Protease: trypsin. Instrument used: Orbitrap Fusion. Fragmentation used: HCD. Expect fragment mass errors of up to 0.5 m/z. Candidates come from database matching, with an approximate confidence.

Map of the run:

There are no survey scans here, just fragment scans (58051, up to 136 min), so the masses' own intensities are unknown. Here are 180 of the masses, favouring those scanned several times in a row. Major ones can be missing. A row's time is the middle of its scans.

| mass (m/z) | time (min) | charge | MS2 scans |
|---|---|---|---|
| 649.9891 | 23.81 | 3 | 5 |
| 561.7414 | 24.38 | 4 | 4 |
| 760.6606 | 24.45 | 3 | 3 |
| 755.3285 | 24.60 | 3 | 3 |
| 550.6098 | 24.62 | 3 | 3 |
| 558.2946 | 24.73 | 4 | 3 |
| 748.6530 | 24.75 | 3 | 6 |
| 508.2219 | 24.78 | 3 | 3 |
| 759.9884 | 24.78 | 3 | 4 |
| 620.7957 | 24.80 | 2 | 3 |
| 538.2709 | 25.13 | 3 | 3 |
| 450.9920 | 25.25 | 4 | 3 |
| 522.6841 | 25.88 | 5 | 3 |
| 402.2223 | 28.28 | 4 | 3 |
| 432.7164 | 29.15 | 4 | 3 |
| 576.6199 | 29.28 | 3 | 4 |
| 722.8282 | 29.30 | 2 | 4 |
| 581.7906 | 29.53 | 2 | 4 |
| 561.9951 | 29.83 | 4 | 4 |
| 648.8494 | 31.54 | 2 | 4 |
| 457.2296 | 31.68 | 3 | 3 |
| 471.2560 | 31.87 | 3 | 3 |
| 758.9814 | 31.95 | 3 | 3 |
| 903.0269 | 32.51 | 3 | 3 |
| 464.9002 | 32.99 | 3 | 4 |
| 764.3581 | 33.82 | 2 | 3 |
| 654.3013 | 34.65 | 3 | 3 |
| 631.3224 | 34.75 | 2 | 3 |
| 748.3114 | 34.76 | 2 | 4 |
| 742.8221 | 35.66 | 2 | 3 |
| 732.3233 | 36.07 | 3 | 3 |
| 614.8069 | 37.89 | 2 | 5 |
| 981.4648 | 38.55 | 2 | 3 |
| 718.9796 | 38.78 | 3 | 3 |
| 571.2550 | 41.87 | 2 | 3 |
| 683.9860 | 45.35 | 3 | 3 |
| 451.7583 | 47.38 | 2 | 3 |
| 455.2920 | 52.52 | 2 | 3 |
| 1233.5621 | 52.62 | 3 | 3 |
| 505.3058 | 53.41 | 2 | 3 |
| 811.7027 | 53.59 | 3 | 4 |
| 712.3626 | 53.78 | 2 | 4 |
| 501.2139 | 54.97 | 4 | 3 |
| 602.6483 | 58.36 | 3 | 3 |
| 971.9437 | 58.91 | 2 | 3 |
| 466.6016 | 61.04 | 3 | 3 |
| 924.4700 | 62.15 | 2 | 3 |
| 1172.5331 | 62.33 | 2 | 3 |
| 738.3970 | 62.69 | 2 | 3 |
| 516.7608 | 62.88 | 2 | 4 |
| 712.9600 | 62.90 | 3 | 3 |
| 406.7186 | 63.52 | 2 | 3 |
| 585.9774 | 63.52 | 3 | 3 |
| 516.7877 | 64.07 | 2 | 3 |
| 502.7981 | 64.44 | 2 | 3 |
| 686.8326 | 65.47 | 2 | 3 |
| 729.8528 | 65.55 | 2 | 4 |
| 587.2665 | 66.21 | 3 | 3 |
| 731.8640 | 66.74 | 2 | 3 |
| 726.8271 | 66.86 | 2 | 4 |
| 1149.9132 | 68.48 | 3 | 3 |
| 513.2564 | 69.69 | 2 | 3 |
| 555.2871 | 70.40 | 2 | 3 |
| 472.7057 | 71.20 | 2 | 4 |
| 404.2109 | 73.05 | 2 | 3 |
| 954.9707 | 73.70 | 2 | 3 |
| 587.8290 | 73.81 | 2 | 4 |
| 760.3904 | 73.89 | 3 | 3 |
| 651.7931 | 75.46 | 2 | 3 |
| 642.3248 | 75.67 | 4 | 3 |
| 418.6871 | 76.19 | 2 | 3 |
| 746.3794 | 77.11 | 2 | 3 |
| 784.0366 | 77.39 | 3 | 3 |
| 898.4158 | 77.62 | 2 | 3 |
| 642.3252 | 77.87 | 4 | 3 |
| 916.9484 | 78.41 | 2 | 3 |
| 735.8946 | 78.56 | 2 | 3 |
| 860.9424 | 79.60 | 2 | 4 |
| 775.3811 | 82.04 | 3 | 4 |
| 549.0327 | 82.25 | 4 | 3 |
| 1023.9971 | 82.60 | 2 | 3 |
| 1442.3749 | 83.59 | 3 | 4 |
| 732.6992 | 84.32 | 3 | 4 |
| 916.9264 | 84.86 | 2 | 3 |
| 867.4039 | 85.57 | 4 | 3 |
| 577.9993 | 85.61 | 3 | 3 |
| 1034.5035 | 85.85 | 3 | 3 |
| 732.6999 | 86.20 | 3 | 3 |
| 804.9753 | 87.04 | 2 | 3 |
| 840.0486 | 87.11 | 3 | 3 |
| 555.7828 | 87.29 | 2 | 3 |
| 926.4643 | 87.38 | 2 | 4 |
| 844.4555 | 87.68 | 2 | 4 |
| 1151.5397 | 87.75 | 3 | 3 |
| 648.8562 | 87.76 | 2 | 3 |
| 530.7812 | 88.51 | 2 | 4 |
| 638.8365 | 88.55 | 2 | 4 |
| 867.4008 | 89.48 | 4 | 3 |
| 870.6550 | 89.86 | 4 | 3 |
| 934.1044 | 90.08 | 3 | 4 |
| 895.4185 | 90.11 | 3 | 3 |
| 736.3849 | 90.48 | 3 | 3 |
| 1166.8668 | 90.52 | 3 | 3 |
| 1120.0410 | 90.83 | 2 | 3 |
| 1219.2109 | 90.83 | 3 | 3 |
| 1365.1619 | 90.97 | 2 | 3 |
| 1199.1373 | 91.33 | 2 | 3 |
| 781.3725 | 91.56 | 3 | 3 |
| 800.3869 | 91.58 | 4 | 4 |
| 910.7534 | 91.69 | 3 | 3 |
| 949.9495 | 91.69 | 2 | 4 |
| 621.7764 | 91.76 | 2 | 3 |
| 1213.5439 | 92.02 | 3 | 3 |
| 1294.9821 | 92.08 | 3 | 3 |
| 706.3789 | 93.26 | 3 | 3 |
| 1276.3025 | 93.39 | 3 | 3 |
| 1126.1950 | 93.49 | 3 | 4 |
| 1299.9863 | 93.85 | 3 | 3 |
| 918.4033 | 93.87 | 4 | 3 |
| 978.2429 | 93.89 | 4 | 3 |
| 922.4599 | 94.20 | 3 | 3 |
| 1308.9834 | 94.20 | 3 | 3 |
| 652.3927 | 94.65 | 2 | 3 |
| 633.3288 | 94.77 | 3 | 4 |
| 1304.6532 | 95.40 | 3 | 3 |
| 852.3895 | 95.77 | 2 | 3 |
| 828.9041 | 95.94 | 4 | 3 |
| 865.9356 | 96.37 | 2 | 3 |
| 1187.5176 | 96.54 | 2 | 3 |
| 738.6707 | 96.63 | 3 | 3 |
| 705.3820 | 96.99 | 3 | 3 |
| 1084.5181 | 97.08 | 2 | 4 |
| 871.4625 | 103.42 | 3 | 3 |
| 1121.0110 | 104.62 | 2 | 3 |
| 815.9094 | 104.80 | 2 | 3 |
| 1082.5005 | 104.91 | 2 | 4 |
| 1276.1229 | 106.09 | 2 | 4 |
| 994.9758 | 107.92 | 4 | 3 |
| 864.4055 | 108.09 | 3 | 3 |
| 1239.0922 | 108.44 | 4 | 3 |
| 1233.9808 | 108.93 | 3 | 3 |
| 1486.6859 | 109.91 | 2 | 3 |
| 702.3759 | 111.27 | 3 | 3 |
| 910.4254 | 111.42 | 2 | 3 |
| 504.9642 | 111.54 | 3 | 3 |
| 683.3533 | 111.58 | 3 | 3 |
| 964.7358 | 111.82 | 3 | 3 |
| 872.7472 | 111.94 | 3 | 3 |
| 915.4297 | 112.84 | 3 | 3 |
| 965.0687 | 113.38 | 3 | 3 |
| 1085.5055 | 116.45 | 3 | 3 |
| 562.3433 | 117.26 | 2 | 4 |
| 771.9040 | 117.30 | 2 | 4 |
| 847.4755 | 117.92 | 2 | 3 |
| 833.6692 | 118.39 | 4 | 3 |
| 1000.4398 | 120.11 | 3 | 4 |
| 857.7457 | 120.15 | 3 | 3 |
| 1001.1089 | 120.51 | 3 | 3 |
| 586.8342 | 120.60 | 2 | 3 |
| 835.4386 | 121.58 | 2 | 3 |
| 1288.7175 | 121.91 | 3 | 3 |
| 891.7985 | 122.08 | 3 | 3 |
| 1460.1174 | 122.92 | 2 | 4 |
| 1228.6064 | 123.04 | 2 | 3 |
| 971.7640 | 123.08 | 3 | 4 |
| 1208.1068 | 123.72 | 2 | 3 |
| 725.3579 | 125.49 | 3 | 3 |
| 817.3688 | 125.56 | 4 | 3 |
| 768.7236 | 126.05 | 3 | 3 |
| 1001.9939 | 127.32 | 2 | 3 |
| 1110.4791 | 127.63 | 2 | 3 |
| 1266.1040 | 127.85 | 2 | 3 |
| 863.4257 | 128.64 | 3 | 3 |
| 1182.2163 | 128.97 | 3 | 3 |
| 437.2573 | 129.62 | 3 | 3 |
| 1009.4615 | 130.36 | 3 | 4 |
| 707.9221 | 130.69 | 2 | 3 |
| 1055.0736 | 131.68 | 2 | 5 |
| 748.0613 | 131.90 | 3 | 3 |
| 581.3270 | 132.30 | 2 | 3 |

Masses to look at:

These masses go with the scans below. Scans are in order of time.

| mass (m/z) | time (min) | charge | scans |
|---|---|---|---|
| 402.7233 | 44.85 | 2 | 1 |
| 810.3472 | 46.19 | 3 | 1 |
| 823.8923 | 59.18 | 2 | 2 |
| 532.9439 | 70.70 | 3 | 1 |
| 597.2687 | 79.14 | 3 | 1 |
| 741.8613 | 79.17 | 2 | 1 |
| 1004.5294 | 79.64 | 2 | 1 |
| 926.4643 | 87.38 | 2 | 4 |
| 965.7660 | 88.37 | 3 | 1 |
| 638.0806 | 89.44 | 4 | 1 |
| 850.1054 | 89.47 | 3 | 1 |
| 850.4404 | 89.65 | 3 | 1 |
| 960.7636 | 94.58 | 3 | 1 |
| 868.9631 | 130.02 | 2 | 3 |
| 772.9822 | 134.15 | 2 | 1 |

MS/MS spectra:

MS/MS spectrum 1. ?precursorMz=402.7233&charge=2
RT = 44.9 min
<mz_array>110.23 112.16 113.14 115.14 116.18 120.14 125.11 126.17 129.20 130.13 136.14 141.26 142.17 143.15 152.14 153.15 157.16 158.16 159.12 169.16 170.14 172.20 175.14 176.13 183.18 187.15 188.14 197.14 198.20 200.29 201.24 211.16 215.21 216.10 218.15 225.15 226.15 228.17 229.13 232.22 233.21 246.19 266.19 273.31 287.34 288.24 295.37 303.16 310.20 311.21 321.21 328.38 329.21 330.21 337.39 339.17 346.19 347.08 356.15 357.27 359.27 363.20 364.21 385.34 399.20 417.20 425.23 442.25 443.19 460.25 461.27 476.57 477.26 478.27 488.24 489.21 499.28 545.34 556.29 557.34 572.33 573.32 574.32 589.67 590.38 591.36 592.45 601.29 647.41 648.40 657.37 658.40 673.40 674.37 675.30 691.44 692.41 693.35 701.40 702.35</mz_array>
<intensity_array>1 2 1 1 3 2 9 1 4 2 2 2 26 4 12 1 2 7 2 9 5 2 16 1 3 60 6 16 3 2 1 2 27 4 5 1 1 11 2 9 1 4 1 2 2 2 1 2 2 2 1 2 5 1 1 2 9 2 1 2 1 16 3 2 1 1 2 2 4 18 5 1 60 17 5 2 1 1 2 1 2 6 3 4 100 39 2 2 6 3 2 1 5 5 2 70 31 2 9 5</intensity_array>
Call: LTLNMGR (confident, 99%)
Fragment assignments:
ion	m/z
y1-NH3+	158.16
y1+	175.14
a2+	187.15
b2-H2O+	197.14
b2+	215.21
y2+	232.22
b3-H2O+	310.20
b3+	328.38
y3-NH3+ or y6++	346.19
y3+	363.20
y3+ isotope	364.21
b4+	442.25
y4-NH3+	460.25
y4-NH3+ isotope	461.27
y4+	477.26
y4+ isotope	478.27
y5+	590.38
y5+ isotope	591.36
y6-H2O+	673.40
y6-NH3+	674.37
y6-NH3+ isotope	675.30
y6+	691.44
y6+ isotope	692.41

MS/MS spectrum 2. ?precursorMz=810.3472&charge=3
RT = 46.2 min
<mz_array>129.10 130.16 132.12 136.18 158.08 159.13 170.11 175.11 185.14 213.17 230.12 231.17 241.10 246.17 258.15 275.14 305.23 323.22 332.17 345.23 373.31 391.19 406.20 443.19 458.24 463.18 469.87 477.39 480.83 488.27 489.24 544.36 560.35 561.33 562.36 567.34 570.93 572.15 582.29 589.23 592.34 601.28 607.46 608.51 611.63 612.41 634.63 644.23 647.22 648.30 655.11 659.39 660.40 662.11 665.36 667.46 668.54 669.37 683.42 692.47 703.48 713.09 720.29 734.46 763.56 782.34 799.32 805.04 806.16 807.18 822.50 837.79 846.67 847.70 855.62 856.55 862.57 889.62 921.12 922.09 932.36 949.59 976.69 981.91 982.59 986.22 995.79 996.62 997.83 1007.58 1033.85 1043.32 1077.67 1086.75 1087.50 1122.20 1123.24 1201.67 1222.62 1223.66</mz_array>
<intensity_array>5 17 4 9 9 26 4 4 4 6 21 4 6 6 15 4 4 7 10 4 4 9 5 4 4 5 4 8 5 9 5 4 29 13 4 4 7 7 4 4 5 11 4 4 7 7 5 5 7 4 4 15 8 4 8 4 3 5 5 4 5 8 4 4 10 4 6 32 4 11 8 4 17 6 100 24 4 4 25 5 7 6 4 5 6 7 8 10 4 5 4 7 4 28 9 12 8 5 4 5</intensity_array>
Call: WASDEMPSTSN(+0.98)GESSKQEAMQK (fairly confident, 95%)
Fragment assignments:
ion	m/z
Imm-W	159.13
a2+	230.12
b2+	258.15
y2+	275.14
b3+	345.23
y3+	406.20
y4+	477.39
y12++	669.37
y13++	713.09
b6+	720.29
y6+	734.46
y14++	763.56
b7-H2O+	799.32
y15++	807.18
y16-H2O++	846.67
y16++	855.62
y7+	862.57
y17++	921.12
y8+	949.59
y20++	1086.75
y21++	1122.20
y11+	1222.62

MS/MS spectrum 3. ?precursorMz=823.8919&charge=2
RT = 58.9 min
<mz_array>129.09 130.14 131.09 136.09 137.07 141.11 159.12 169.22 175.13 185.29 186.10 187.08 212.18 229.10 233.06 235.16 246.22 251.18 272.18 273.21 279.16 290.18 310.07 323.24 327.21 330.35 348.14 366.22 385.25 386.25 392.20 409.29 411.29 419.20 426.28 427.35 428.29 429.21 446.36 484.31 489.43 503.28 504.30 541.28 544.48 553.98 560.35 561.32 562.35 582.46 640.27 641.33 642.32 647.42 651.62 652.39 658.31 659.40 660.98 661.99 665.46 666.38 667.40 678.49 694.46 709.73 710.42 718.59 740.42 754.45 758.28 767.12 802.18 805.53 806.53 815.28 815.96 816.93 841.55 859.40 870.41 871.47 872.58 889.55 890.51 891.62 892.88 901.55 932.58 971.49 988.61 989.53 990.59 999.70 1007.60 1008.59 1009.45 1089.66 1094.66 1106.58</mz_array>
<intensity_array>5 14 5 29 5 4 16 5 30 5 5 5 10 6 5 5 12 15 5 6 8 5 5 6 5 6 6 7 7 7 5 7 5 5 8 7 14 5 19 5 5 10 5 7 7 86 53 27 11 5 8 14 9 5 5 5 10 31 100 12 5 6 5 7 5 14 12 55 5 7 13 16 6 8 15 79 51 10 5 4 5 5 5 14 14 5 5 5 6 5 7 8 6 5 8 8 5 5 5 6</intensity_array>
Call: NPDVDTSFLPDRDR (confident, 99%)
Fragment assignments:
ion	m/z
y1+	175.13
b2+	212.18
y2-H2O+	272.18
y2-NH3+	273.21
y2+	290.18
b3-NH3+	310.07
b3+	327.21
b4-NH3+	409.29
b4+	426.28
y3-H2O+	428.29
y3+	446.36
y8++	503.28
b5+	541.28
y9++	553.98
y5-H2O+	640.27
y5-NH3+	641.33
y5+	658.31
y11++	660.98
y12++	718.59
y6-NH3+	754.45
y13++	767.12
parent-H2O++	815.28
b8-NH3+	859.40
y7-NH3+	901.55
b9-H2O+	971.49
y8-NH3+	988.61
b9+	989.53
b9+ isotope	990.59
y9-NH3+	1089.66
y9+	1106.58

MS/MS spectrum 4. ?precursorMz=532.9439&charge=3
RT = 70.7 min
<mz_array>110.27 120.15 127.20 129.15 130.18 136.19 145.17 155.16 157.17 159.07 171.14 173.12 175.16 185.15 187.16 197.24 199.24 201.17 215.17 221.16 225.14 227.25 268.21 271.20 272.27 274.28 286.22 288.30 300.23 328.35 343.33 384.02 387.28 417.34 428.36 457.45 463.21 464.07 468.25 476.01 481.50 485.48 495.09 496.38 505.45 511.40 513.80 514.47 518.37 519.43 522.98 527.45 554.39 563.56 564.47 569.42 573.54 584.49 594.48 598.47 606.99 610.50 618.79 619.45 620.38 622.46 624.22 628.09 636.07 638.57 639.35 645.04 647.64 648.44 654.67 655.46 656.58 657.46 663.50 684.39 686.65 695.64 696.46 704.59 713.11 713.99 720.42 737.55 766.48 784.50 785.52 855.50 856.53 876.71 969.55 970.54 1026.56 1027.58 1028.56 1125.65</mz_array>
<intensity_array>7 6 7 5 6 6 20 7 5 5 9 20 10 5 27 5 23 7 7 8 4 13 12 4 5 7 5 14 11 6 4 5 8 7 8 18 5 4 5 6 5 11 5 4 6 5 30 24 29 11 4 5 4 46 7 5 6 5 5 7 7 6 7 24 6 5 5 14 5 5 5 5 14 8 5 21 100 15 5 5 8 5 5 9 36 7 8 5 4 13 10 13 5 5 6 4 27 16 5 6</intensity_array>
Call: ATLGEVGNAEHMLRV (confident, 99%)
Fragment assignments:
ion	m/z
a2+	145.17
b2-H2O+	155.16
b2+	173.12
b3-H2O+	268.21
y2+	274.28
b3+	286.22
b4+	343.33
y3+	387.28
y7++	428.36
y8++	485.48
y9++	513.80
y4+	518.37
y4+ isotope	519.43
y10++	563.56
y11++	628.09
y5+	655.46
y12++	656.58
y13++	713.11
y6-H2O+	766.48
y6+	784.50
y7+	855.50
y7+ isotope	856.53
y8+	969.55
y8+ isotope	970.54
y9+	1026.56
y9+ isotope	1027.58
y10+	1125.65

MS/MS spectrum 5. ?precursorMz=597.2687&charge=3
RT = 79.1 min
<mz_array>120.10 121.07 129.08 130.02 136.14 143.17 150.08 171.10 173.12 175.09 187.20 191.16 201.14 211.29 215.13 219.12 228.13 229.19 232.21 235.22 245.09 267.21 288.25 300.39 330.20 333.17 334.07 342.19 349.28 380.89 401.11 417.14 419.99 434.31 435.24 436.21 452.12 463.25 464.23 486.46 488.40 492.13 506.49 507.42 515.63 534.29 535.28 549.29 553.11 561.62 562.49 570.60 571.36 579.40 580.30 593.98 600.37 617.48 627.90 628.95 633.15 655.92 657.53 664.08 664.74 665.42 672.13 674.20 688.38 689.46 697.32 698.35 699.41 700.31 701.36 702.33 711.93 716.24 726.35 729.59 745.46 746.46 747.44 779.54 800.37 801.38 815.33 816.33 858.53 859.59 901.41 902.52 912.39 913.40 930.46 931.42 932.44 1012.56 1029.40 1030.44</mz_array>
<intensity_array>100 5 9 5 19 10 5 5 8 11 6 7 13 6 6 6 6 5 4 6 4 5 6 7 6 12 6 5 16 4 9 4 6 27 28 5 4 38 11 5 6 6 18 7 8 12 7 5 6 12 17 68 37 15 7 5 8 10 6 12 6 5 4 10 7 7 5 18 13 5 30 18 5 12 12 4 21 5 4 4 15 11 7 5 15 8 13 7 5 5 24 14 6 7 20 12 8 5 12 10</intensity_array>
Call: [-17.0265]-QGFFAVQQTCPHCQGR (fairly confident, 90%)
Fragment assignments:
ion	m/z
Imm-F	120.10
y1+	175.09
y2-NH3+	215.13
a3+	288.25
y3-H2O+	342.19
y6++	349.28
a4+	435.24
y4+ or b4+	463.25
b5+	534.29
y10++	579.40
y5+	600.37
y11++	628.95
y6+	697.32
y7+	800.37
y7+ isotope	801.38
y8+	901.41
y8+ isotope	902.52
y9+	1029.40
y9+ isotope	1030.44

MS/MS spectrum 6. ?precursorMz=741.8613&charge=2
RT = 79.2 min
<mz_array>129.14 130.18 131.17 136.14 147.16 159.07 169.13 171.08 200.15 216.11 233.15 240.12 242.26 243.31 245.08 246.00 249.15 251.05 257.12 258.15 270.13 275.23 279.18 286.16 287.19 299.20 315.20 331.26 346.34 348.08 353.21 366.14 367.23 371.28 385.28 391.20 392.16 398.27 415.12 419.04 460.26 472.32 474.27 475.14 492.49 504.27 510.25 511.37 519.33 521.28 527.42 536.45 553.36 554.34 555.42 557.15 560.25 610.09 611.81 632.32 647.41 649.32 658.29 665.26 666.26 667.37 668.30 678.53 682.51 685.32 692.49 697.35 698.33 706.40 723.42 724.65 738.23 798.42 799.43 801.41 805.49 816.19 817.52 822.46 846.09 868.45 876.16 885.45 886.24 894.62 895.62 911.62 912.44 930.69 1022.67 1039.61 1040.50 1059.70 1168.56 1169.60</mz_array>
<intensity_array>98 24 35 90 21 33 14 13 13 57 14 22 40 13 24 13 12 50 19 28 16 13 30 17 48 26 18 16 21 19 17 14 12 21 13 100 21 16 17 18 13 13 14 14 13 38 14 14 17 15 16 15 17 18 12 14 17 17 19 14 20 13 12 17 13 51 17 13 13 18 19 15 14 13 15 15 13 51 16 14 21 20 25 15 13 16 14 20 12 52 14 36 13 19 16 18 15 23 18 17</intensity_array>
Call: SAGVEQLMYIKED (confident, 99%)
Fragment assignments:
ion	m/z
a2+	131.17
Imm-Y	136.14
b2+	159.07
b3+	216.11
y2-H2O+	245.08
a4+	287.19
b4+	315.20
y3+	391.20
y3+ isotope	392.16
y4+	504.27
y5-H2O+	649.32
y5+	667.37
b7+	685.32
y6+	798.42
y7+	911.62
y7+ isotope	912.44
y8+	1039.61
y8+ isotope	1040.50
y9+	1168.56

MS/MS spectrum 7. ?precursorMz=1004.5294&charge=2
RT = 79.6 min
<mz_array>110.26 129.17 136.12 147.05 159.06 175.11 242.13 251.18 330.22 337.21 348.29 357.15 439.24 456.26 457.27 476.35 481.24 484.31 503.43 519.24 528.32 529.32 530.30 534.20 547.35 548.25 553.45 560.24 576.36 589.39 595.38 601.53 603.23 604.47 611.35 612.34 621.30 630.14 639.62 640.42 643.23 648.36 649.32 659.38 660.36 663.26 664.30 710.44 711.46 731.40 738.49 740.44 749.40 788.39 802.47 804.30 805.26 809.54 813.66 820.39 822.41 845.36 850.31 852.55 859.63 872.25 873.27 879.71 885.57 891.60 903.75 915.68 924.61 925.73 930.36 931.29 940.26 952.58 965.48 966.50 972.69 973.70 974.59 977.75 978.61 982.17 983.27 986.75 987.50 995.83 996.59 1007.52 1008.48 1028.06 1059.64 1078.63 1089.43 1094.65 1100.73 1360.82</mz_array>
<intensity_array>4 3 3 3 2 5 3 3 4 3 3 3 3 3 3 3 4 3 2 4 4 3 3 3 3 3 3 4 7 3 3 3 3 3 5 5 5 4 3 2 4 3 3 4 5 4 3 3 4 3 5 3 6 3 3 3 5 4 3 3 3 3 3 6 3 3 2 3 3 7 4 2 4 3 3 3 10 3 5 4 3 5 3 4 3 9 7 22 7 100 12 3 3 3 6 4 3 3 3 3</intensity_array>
Call: EPGVQHTAETVAQALTISR (confident, 99%)
Fragment assignments:
ion	m/z
y1+	175.11
y4+	476.35
y5+	589.39
b6+	648.36
y6+	660.36
b7-H2O+	731.40
b7+	749.40
y7+	788.39
b8-H2O+	802.47
b8+	820.39
y8+	859.63
y18++	940.26
parent-H2O++	995.83
y10+	1059.64
y13+	1360.82

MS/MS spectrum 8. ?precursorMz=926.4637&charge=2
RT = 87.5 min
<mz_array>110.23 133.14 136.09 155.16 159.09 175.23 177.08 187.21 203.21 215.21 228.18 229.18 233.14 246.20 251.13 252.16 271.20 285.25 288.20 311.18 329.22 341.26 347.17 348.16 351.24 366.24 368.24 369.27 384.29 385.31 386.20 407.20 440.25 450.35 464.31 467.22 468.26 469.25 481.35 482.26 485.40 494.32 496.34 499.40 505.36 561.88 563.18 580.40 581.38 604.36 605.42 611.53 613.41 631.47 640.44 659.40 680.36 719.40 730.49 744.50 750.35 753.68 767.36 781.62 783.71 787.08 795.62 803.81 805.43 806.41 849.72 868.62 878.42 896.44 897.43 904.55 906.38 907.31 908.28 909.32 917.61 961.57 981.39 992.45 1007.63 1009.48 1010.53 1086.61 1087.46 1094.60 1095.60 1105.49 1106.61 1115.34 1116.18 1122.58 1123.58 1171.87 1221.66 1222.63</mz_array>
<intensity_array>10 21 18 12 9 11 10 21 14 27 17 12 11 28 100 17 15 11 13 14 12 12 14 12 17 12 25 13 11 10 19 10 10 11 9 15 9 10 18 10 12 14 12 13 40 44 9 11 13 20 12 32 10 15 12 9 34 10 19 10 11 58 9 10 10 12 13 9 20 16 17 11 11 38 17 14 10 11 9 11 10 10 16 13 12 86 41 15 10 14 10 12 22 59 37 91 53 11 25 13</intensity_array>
Call: HNNQGESELIVGNLTLN (confident, 99%)
Fragment assignments:
ion	m/z
y1+	133.14
y2-H2O+	228.18
y2+	246.20
b2+	252.16
y3-H2O+	329.22
y3+	347.17
b3+	366.24
b4+	494.32
b9++	505.36
b10++	561.88
b11++	611.53
y6-H2O+	613.41
y6+	631.47
b6+	680.36
y7+	730.49
b7-NH3+	750.35
b14++	753.68
b7+	767.36
b8-H2O+	878.42
b8+	896.44
b8+ isotope	897.43
parent-H2O++	917.61
b9-NH3+	992.45
b9+	1009.48
b9+ isotope	1010.53
b10+	1122.58
b10+ isotope	1123.58
b11+	1221.66
b11+ isotope	1222.63

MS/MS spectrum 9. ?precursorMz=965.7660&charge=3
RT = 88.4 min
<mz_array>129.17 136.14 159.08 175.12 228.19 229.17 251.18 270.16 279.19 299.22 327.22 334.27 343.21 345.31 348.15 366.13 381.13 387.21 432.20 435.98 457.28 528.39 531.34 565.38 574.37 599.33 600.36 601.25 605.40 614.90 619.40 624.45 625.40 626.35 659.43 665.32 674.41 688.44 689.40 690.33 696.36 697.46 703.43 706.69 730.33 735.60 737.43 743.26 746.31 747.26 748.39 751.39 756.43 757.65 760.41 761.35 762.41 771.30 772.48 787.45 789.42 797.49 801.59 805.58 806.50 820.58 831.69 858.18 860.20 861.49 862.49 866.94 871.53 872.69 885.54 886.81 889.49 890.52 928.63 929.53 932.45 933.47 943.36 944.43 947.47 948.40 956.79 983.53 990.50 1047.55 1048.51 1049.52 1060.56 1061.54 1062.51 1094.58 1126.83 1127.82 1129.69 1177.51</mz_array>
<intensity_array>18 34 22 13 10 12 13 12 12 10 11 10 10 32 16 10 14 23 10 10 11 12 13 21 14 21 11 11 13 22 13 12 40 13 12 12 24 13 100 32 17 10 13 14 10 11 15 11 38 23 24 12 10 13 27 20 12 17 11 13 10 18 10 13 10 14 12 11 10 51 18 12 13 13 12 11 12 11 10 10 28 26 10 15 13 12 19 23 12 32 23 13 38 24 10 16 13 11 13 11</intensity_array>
Call: RDDPDFWQSVTGSVEEGETAPQAAM(+15.99)R (confident, 98%)
Fragment assignments:
ion	m/z
a1+	129.17
Imm-W	159.08
y1+	175.12
y6++	345.31
b3+	387.21
y5-H2O+ or b9++	574.37
b5+	599.33
b11++	674.41
y6+	689.40
y6+ isotope	690.33
y7+	760.41
y8+	861.49
y8+ isotope	862.49
b7+	932.45
y9+	990.50
y10+	1047.55
y10+ isotope	1048.51
b8+	1060.56
b8+ isotope	1061.54

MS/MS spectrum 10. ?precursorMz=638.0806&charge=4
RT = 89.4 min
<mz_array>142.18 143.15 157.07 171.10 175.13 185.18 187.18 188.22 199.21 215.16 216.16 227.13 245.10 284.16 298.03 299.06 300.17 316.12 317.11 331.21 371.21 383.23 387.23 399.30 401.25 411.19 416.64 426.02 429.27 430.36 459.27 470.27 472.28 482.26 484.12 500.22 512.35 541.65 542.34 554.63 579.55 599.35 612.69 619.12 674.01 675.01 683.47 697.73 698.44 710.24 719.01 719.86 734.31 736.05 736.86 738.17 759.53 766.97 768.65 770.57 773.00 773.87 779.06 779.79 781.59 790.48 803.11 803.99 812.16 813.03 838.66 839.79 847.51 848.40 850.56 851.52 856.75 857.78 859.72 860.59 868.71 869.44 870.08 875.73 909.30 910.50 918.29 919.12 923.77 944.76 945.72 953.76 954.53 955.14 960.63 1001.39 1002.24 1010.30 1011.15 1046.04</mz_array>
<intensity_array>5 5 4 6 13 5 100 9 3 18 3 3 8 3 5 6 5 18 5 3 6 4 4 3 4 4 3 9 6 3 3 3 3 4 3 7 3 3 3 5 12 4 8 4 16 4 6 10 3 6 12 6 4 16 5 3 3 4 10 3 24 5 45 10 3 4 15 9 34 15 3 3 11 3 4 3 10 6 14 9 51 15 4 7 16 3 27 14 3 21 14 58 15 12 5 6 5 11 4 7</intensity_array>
Call: TIEDAIAVLSVAEEAADR(+0.98)HPERR (doubtful, 30%); alternatively TIEDAIAVLSVAEEAADRHPER(+0.98)R (doubtful, 15%); alternatively TIEDAIAVLSVAEEAADRHPERR selected as M+1 (doubtful, 5%)
Fragment assignments (top candidate):
ion	m/z
y1+	175.13
a2+	187.18
b2+	215.16
a3+	316.12
y2+	331.21
b4+	459.27
b20+++ or y19+++	697.73
y21+++	779.06
y14++	812.16
y15++	868.71
y16++	918.29
y17++	953.76

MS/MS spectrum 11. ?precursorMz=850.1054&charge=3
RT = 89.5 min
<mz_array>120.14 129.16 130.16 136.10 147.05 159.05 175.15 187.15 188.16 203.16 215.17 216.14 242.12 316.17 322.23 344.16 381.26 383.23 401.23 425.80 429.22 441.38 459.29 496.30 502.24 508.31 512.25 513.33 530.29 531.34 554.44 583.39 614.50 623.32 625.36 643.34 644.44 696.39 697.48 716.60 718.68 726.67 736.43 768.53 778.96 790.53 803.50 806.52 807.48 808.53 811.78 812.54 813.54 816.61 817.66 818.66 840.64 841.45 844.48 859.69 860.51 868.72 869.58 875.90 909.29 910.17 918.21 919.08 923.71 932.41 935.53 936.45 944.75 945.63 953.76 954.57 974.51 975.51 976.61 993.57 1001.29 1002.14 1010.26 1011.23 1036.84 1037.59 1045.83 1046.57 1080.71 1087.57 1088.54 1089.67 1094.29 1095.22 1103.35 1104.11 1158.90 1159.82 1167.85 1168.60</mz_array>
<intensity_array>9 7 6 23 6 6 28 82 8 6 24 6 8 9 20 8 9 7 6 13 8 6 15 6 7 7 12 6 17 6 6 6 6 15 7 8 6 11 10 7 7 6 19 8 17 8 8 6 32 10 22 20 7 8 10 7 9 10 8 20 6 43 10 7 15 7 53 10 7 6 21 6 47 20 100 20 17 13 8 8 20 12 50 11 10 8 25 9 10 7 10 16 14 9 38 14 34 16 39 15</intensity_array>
Call: TIEDAIAVLSVAEEAADRHPERR (confident, 99%)
Fragment assignments:
ion	m/z
y1+	175.15
a2+	187.15
b2+	215.17
a3+	316.17
b3+	344.16
y6++	425.80
b4+	459.29
b5-H2O+	512.25
b5+	530.29
b5+ isotope	531.34
y9++	554.44
b12-H2O++	583.39
b6-H2O+	625.36
b6+	643.34
b7-H2O+	696.39
y13++	768.53
y21+++	778.96
y14++	811.78
y15++	868.72
y16++	918.21
y17++	953.76
y18++	1010.26
y19++	1045.83
y9-H2O+	1089.67
y20++	1103.35
y21++	1167.85

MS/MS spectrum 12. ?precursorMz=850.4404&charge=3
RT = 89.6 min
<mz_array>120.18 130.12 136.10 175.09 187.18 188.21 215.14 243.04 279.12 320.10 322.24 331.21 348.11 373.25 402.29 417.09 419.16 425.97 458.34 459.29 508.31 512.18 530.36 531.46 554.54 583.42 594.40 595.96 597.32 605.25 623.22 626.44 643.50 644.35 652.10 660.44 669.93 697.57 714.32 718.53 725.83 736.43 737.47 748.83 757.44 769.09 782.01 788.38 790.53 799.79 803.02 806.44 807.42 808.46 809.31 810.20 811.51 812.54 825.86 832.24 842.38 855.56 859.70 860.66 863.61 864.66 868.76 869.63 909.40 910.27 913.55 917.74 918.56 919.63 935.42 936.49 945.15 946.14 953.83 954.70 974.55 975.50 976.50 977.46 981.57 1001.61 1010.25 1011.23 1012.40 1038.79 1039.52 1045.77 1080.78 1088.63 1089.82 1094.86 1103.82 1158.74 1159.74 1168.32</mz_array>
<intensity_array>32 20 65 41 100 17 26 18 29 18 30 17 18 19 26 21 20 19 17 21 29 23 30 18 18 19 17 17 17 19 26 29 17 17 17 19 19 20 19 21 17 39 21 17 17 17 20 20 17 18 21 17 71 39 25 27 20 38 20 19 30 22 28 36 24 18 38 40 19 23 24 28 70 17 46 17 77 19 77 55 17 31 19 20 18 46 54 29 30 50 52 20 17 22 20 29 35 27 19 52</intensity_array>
Compared with scan 11, this peptide measures about 1.00 Da heavier. Shared peaks include scan 11's b5+, b6+, y1+, y15++, y16++, y17++, y20++ and y21++.
Call: TIEDAIAVLSVAEEAADR(+0.98)HPERR (leaning, 75%); alternatively TIEDAIAVLSVAEEAADRHPERR selected as M+1 (doubtful, 5%)
Fragment assignments (top candidate):
ion	m/z
y1+	175.09
a2+	187.18
b2+	215.14
y2+	331.21
b4+	459.29
b5-H2O+	512.18
b5+	530.36
b6+	643.50
b7+	714.32
y20+++	736.43
y13++	769.09
y14++	812.54
y15++	868.76
y16++	918.56
y17++	953.83
b20++	1045.77
y20++	1103.82
y21++	1168.32

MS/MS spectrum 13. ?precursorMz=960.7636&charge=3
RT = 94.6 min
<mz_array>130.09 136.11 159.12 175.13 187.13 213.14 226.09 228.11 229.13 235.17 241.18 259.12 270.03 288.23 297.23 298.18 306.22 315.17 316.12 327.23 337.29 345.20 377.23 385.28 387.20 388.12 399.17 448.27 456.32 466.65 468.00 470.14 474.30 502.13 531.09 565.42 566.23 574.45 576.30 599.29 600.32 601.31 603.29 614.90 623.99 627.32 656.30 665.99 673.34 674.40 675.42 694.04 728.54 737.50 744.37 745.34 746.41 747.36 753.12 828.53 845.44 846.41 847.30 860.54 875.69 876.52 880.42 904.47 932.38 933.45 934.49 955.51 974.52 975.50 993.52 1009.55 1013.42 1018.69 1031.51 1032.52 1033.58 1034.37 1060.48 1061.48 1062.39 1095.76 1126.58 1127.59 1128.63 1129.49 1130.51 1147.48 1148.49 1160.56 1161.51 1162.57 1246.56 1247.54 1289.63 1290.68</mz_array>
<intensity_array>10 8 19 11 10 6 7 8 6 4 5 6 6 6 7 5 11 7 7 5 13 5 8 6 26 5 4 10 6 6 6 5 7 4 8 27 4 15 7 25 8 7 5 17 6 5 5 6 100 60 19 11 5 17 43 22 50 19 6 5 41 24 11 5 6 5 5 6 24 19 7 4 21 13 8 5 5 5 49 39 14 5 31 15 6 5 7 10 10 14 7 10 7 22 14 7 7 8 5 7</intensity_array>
Call: RDDPDFWQ(+0.98)SVTGSVEEGETAPQAAMR (doubtful, 35%); alternatively RDDPDFWQSVTGSVEEGETAPQAAMR selected as M+1 (doubtful, 25%)
Fragment assignments (top candidate):
ion	m/z
Imm-W	159.12
y1+	175.13
y2+	306.22
y6++	337.29
y3+	377.23
b3+	387.20
b3+ isotope	388.12
y4+	448.27
y5+	576.30
b5+	599.29
b5+ isotope	600.32
y6-NH3+	656.30
y6+	673.34
y7+	744.37
y7+ isotope	745.34
b6+	746.41
b6+ isotope	747.36
y8+	845.44
y8+ isotope	846.41
b7+	932.38
y9+	974.52
y9+ isotope	975.50
y10+	1031.51
y10+ isotope	1032.52
y11+	1160.56
y11+ isotope	1161.51
y12+	1289.63

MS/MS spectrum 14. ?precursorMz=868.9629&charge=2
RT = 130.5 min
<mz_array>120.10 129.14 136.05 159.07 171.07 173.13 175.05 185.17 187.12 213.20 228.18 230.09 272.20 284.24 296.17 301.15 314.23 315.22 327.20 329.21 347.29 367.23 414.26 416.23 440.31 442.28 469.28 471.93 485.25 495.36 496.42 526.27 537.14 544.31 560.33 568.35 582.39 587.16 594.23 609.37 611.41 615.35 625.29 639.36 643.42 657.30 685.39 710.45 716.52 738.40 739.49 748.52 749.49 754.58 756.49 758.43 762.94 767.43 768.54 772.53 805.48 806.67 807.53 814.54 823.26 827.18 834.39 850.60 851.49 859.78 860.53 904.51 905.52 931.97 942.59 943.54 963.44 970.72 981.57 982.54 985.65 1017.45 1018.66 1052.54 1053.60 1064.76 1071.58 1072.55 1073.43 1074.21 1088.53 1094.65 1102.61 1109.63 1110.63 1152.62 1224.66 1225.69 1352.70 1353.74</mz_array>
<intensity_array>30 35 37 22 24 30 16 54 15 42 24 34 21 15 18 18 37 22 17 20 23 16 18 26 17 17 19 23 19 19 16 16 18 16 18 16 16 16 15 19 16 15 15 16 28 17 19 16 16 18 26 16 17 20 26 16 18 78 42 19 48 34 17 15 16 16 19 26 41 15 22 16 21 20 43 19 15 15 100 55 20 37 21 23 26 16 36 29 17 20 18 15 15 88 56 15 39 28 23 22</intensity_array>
Call: VDGISHTSALAPVASSPK (fairly confident, 90%)
Fragment assignments:
ion	m/z
y1-H2O+	129.14
a2+	187.12
b3+	272.20
b4-H2O+	367.23
b6+	609.37
y7+	685.39
b7+	710.45
y8+	756.49
b10-H2O+	963.44
b10+	981.57
b10+ isotope	982.54
b11+	1052.54
y14+	1352.70
y14+ isotope	1353.74

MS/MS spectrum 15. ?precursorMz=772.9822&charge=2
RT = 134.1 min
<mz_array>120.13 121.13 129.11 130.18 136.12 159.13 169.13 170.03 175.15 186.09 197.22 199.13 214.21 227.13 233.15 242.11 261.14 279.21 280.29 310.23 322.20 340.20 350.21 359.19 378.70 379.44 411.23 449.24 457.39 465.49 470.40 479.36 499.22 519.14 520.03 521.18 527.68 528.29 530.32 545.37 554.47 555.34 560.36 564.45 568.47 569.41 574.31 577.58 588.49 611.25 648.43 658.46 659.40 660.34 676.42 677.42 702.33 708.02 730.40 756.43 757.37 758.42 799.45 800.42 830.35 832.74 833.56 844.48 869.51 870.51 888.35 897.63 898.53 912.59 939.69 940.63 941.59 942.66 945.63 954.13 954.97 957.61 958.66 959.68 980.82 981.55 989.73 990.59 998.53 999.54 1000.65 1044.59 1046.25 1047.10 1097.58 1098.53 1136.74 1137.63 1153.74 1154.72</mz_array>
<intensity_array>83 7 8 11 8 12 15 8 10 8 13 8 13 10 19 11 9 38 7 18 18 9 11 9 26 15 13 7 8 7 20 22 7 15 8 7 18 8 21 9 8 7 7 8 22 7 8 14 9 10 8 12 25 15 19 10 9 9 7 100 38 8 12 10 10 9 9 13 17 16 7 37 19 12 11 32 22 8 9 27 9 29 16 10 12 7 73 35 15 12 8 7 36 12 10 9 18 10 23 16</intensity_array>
Call: QLLALHPALPVLFL (confident, 99%)
Fragment assignments:
ion	m/z
Imm-F	120.13
a2+	214.21
b2+	242.11
y2-H2O+	261.14
y2+	279.21
y10++	560.36
y5+	588.49
a6+	648.43
b6-H2O+	658.46
b6-NH3+	659.40
b6+	676.42
b6+ isotope	677.42
b7-NH3+	756.43
b7-NH3+ isotope	757.37
b8+	844.48
y8+	869.51
b9-H2O+	939.69
b9-NH3+	940.63
b9-NH3+ isotope	941.59
b9+	957.61
b9+ isotope	958.66
b11-NH3+	1136.74
b11-NH3+ isotope	1137.63
b11+	1153.74
b11+ isotope	1154.72

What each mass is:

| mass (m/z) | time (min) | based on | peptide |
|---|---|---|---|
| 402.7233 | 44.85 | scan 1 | LTLNMGR |
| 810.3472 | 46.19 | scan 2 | WASDEMPSTSN(+0.98)GESSKQEAMQK |
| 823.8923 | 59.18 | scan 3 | NPDVDTSFLPDRDR |
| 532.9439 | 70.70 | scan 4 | ATLGEVGNAEHMLRV |
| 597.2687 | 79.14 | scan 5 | [-17.0265]-QGFFAVQQTCPHCQGR |
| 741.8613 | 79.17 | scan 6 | SAGVEQLMYIKED |
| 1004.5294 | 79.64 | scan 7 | EPGVQHTAETVAQALTISR |
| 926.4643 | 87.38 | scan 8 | HNNQGESELIVGNLTLN |
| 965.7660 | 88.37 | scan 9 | RDDPDFWQSVTGSVEEGETAPQAAM(+15.99)R |
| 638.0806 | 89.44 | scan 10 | TIEDAIAVLSVAEEAADR(+0.98)HPERR (only a guess) |
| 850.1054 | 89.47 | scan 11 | TIEDAIAVLSVAEEAADRHPERR |
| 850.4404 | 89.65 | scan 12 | TIEDAIAVLSVAEEAADR(+0.98)HPERR (uncertain) |
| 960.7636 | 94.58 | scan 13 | RDDPDFWQ(+0.98)SVTGSVEEGETAPQAAMR (only a guess) |
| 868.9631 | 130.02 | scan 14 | VDGISHTSALAPVASSPK |
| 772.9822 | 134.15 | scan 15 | QLLALHPALPVLFL |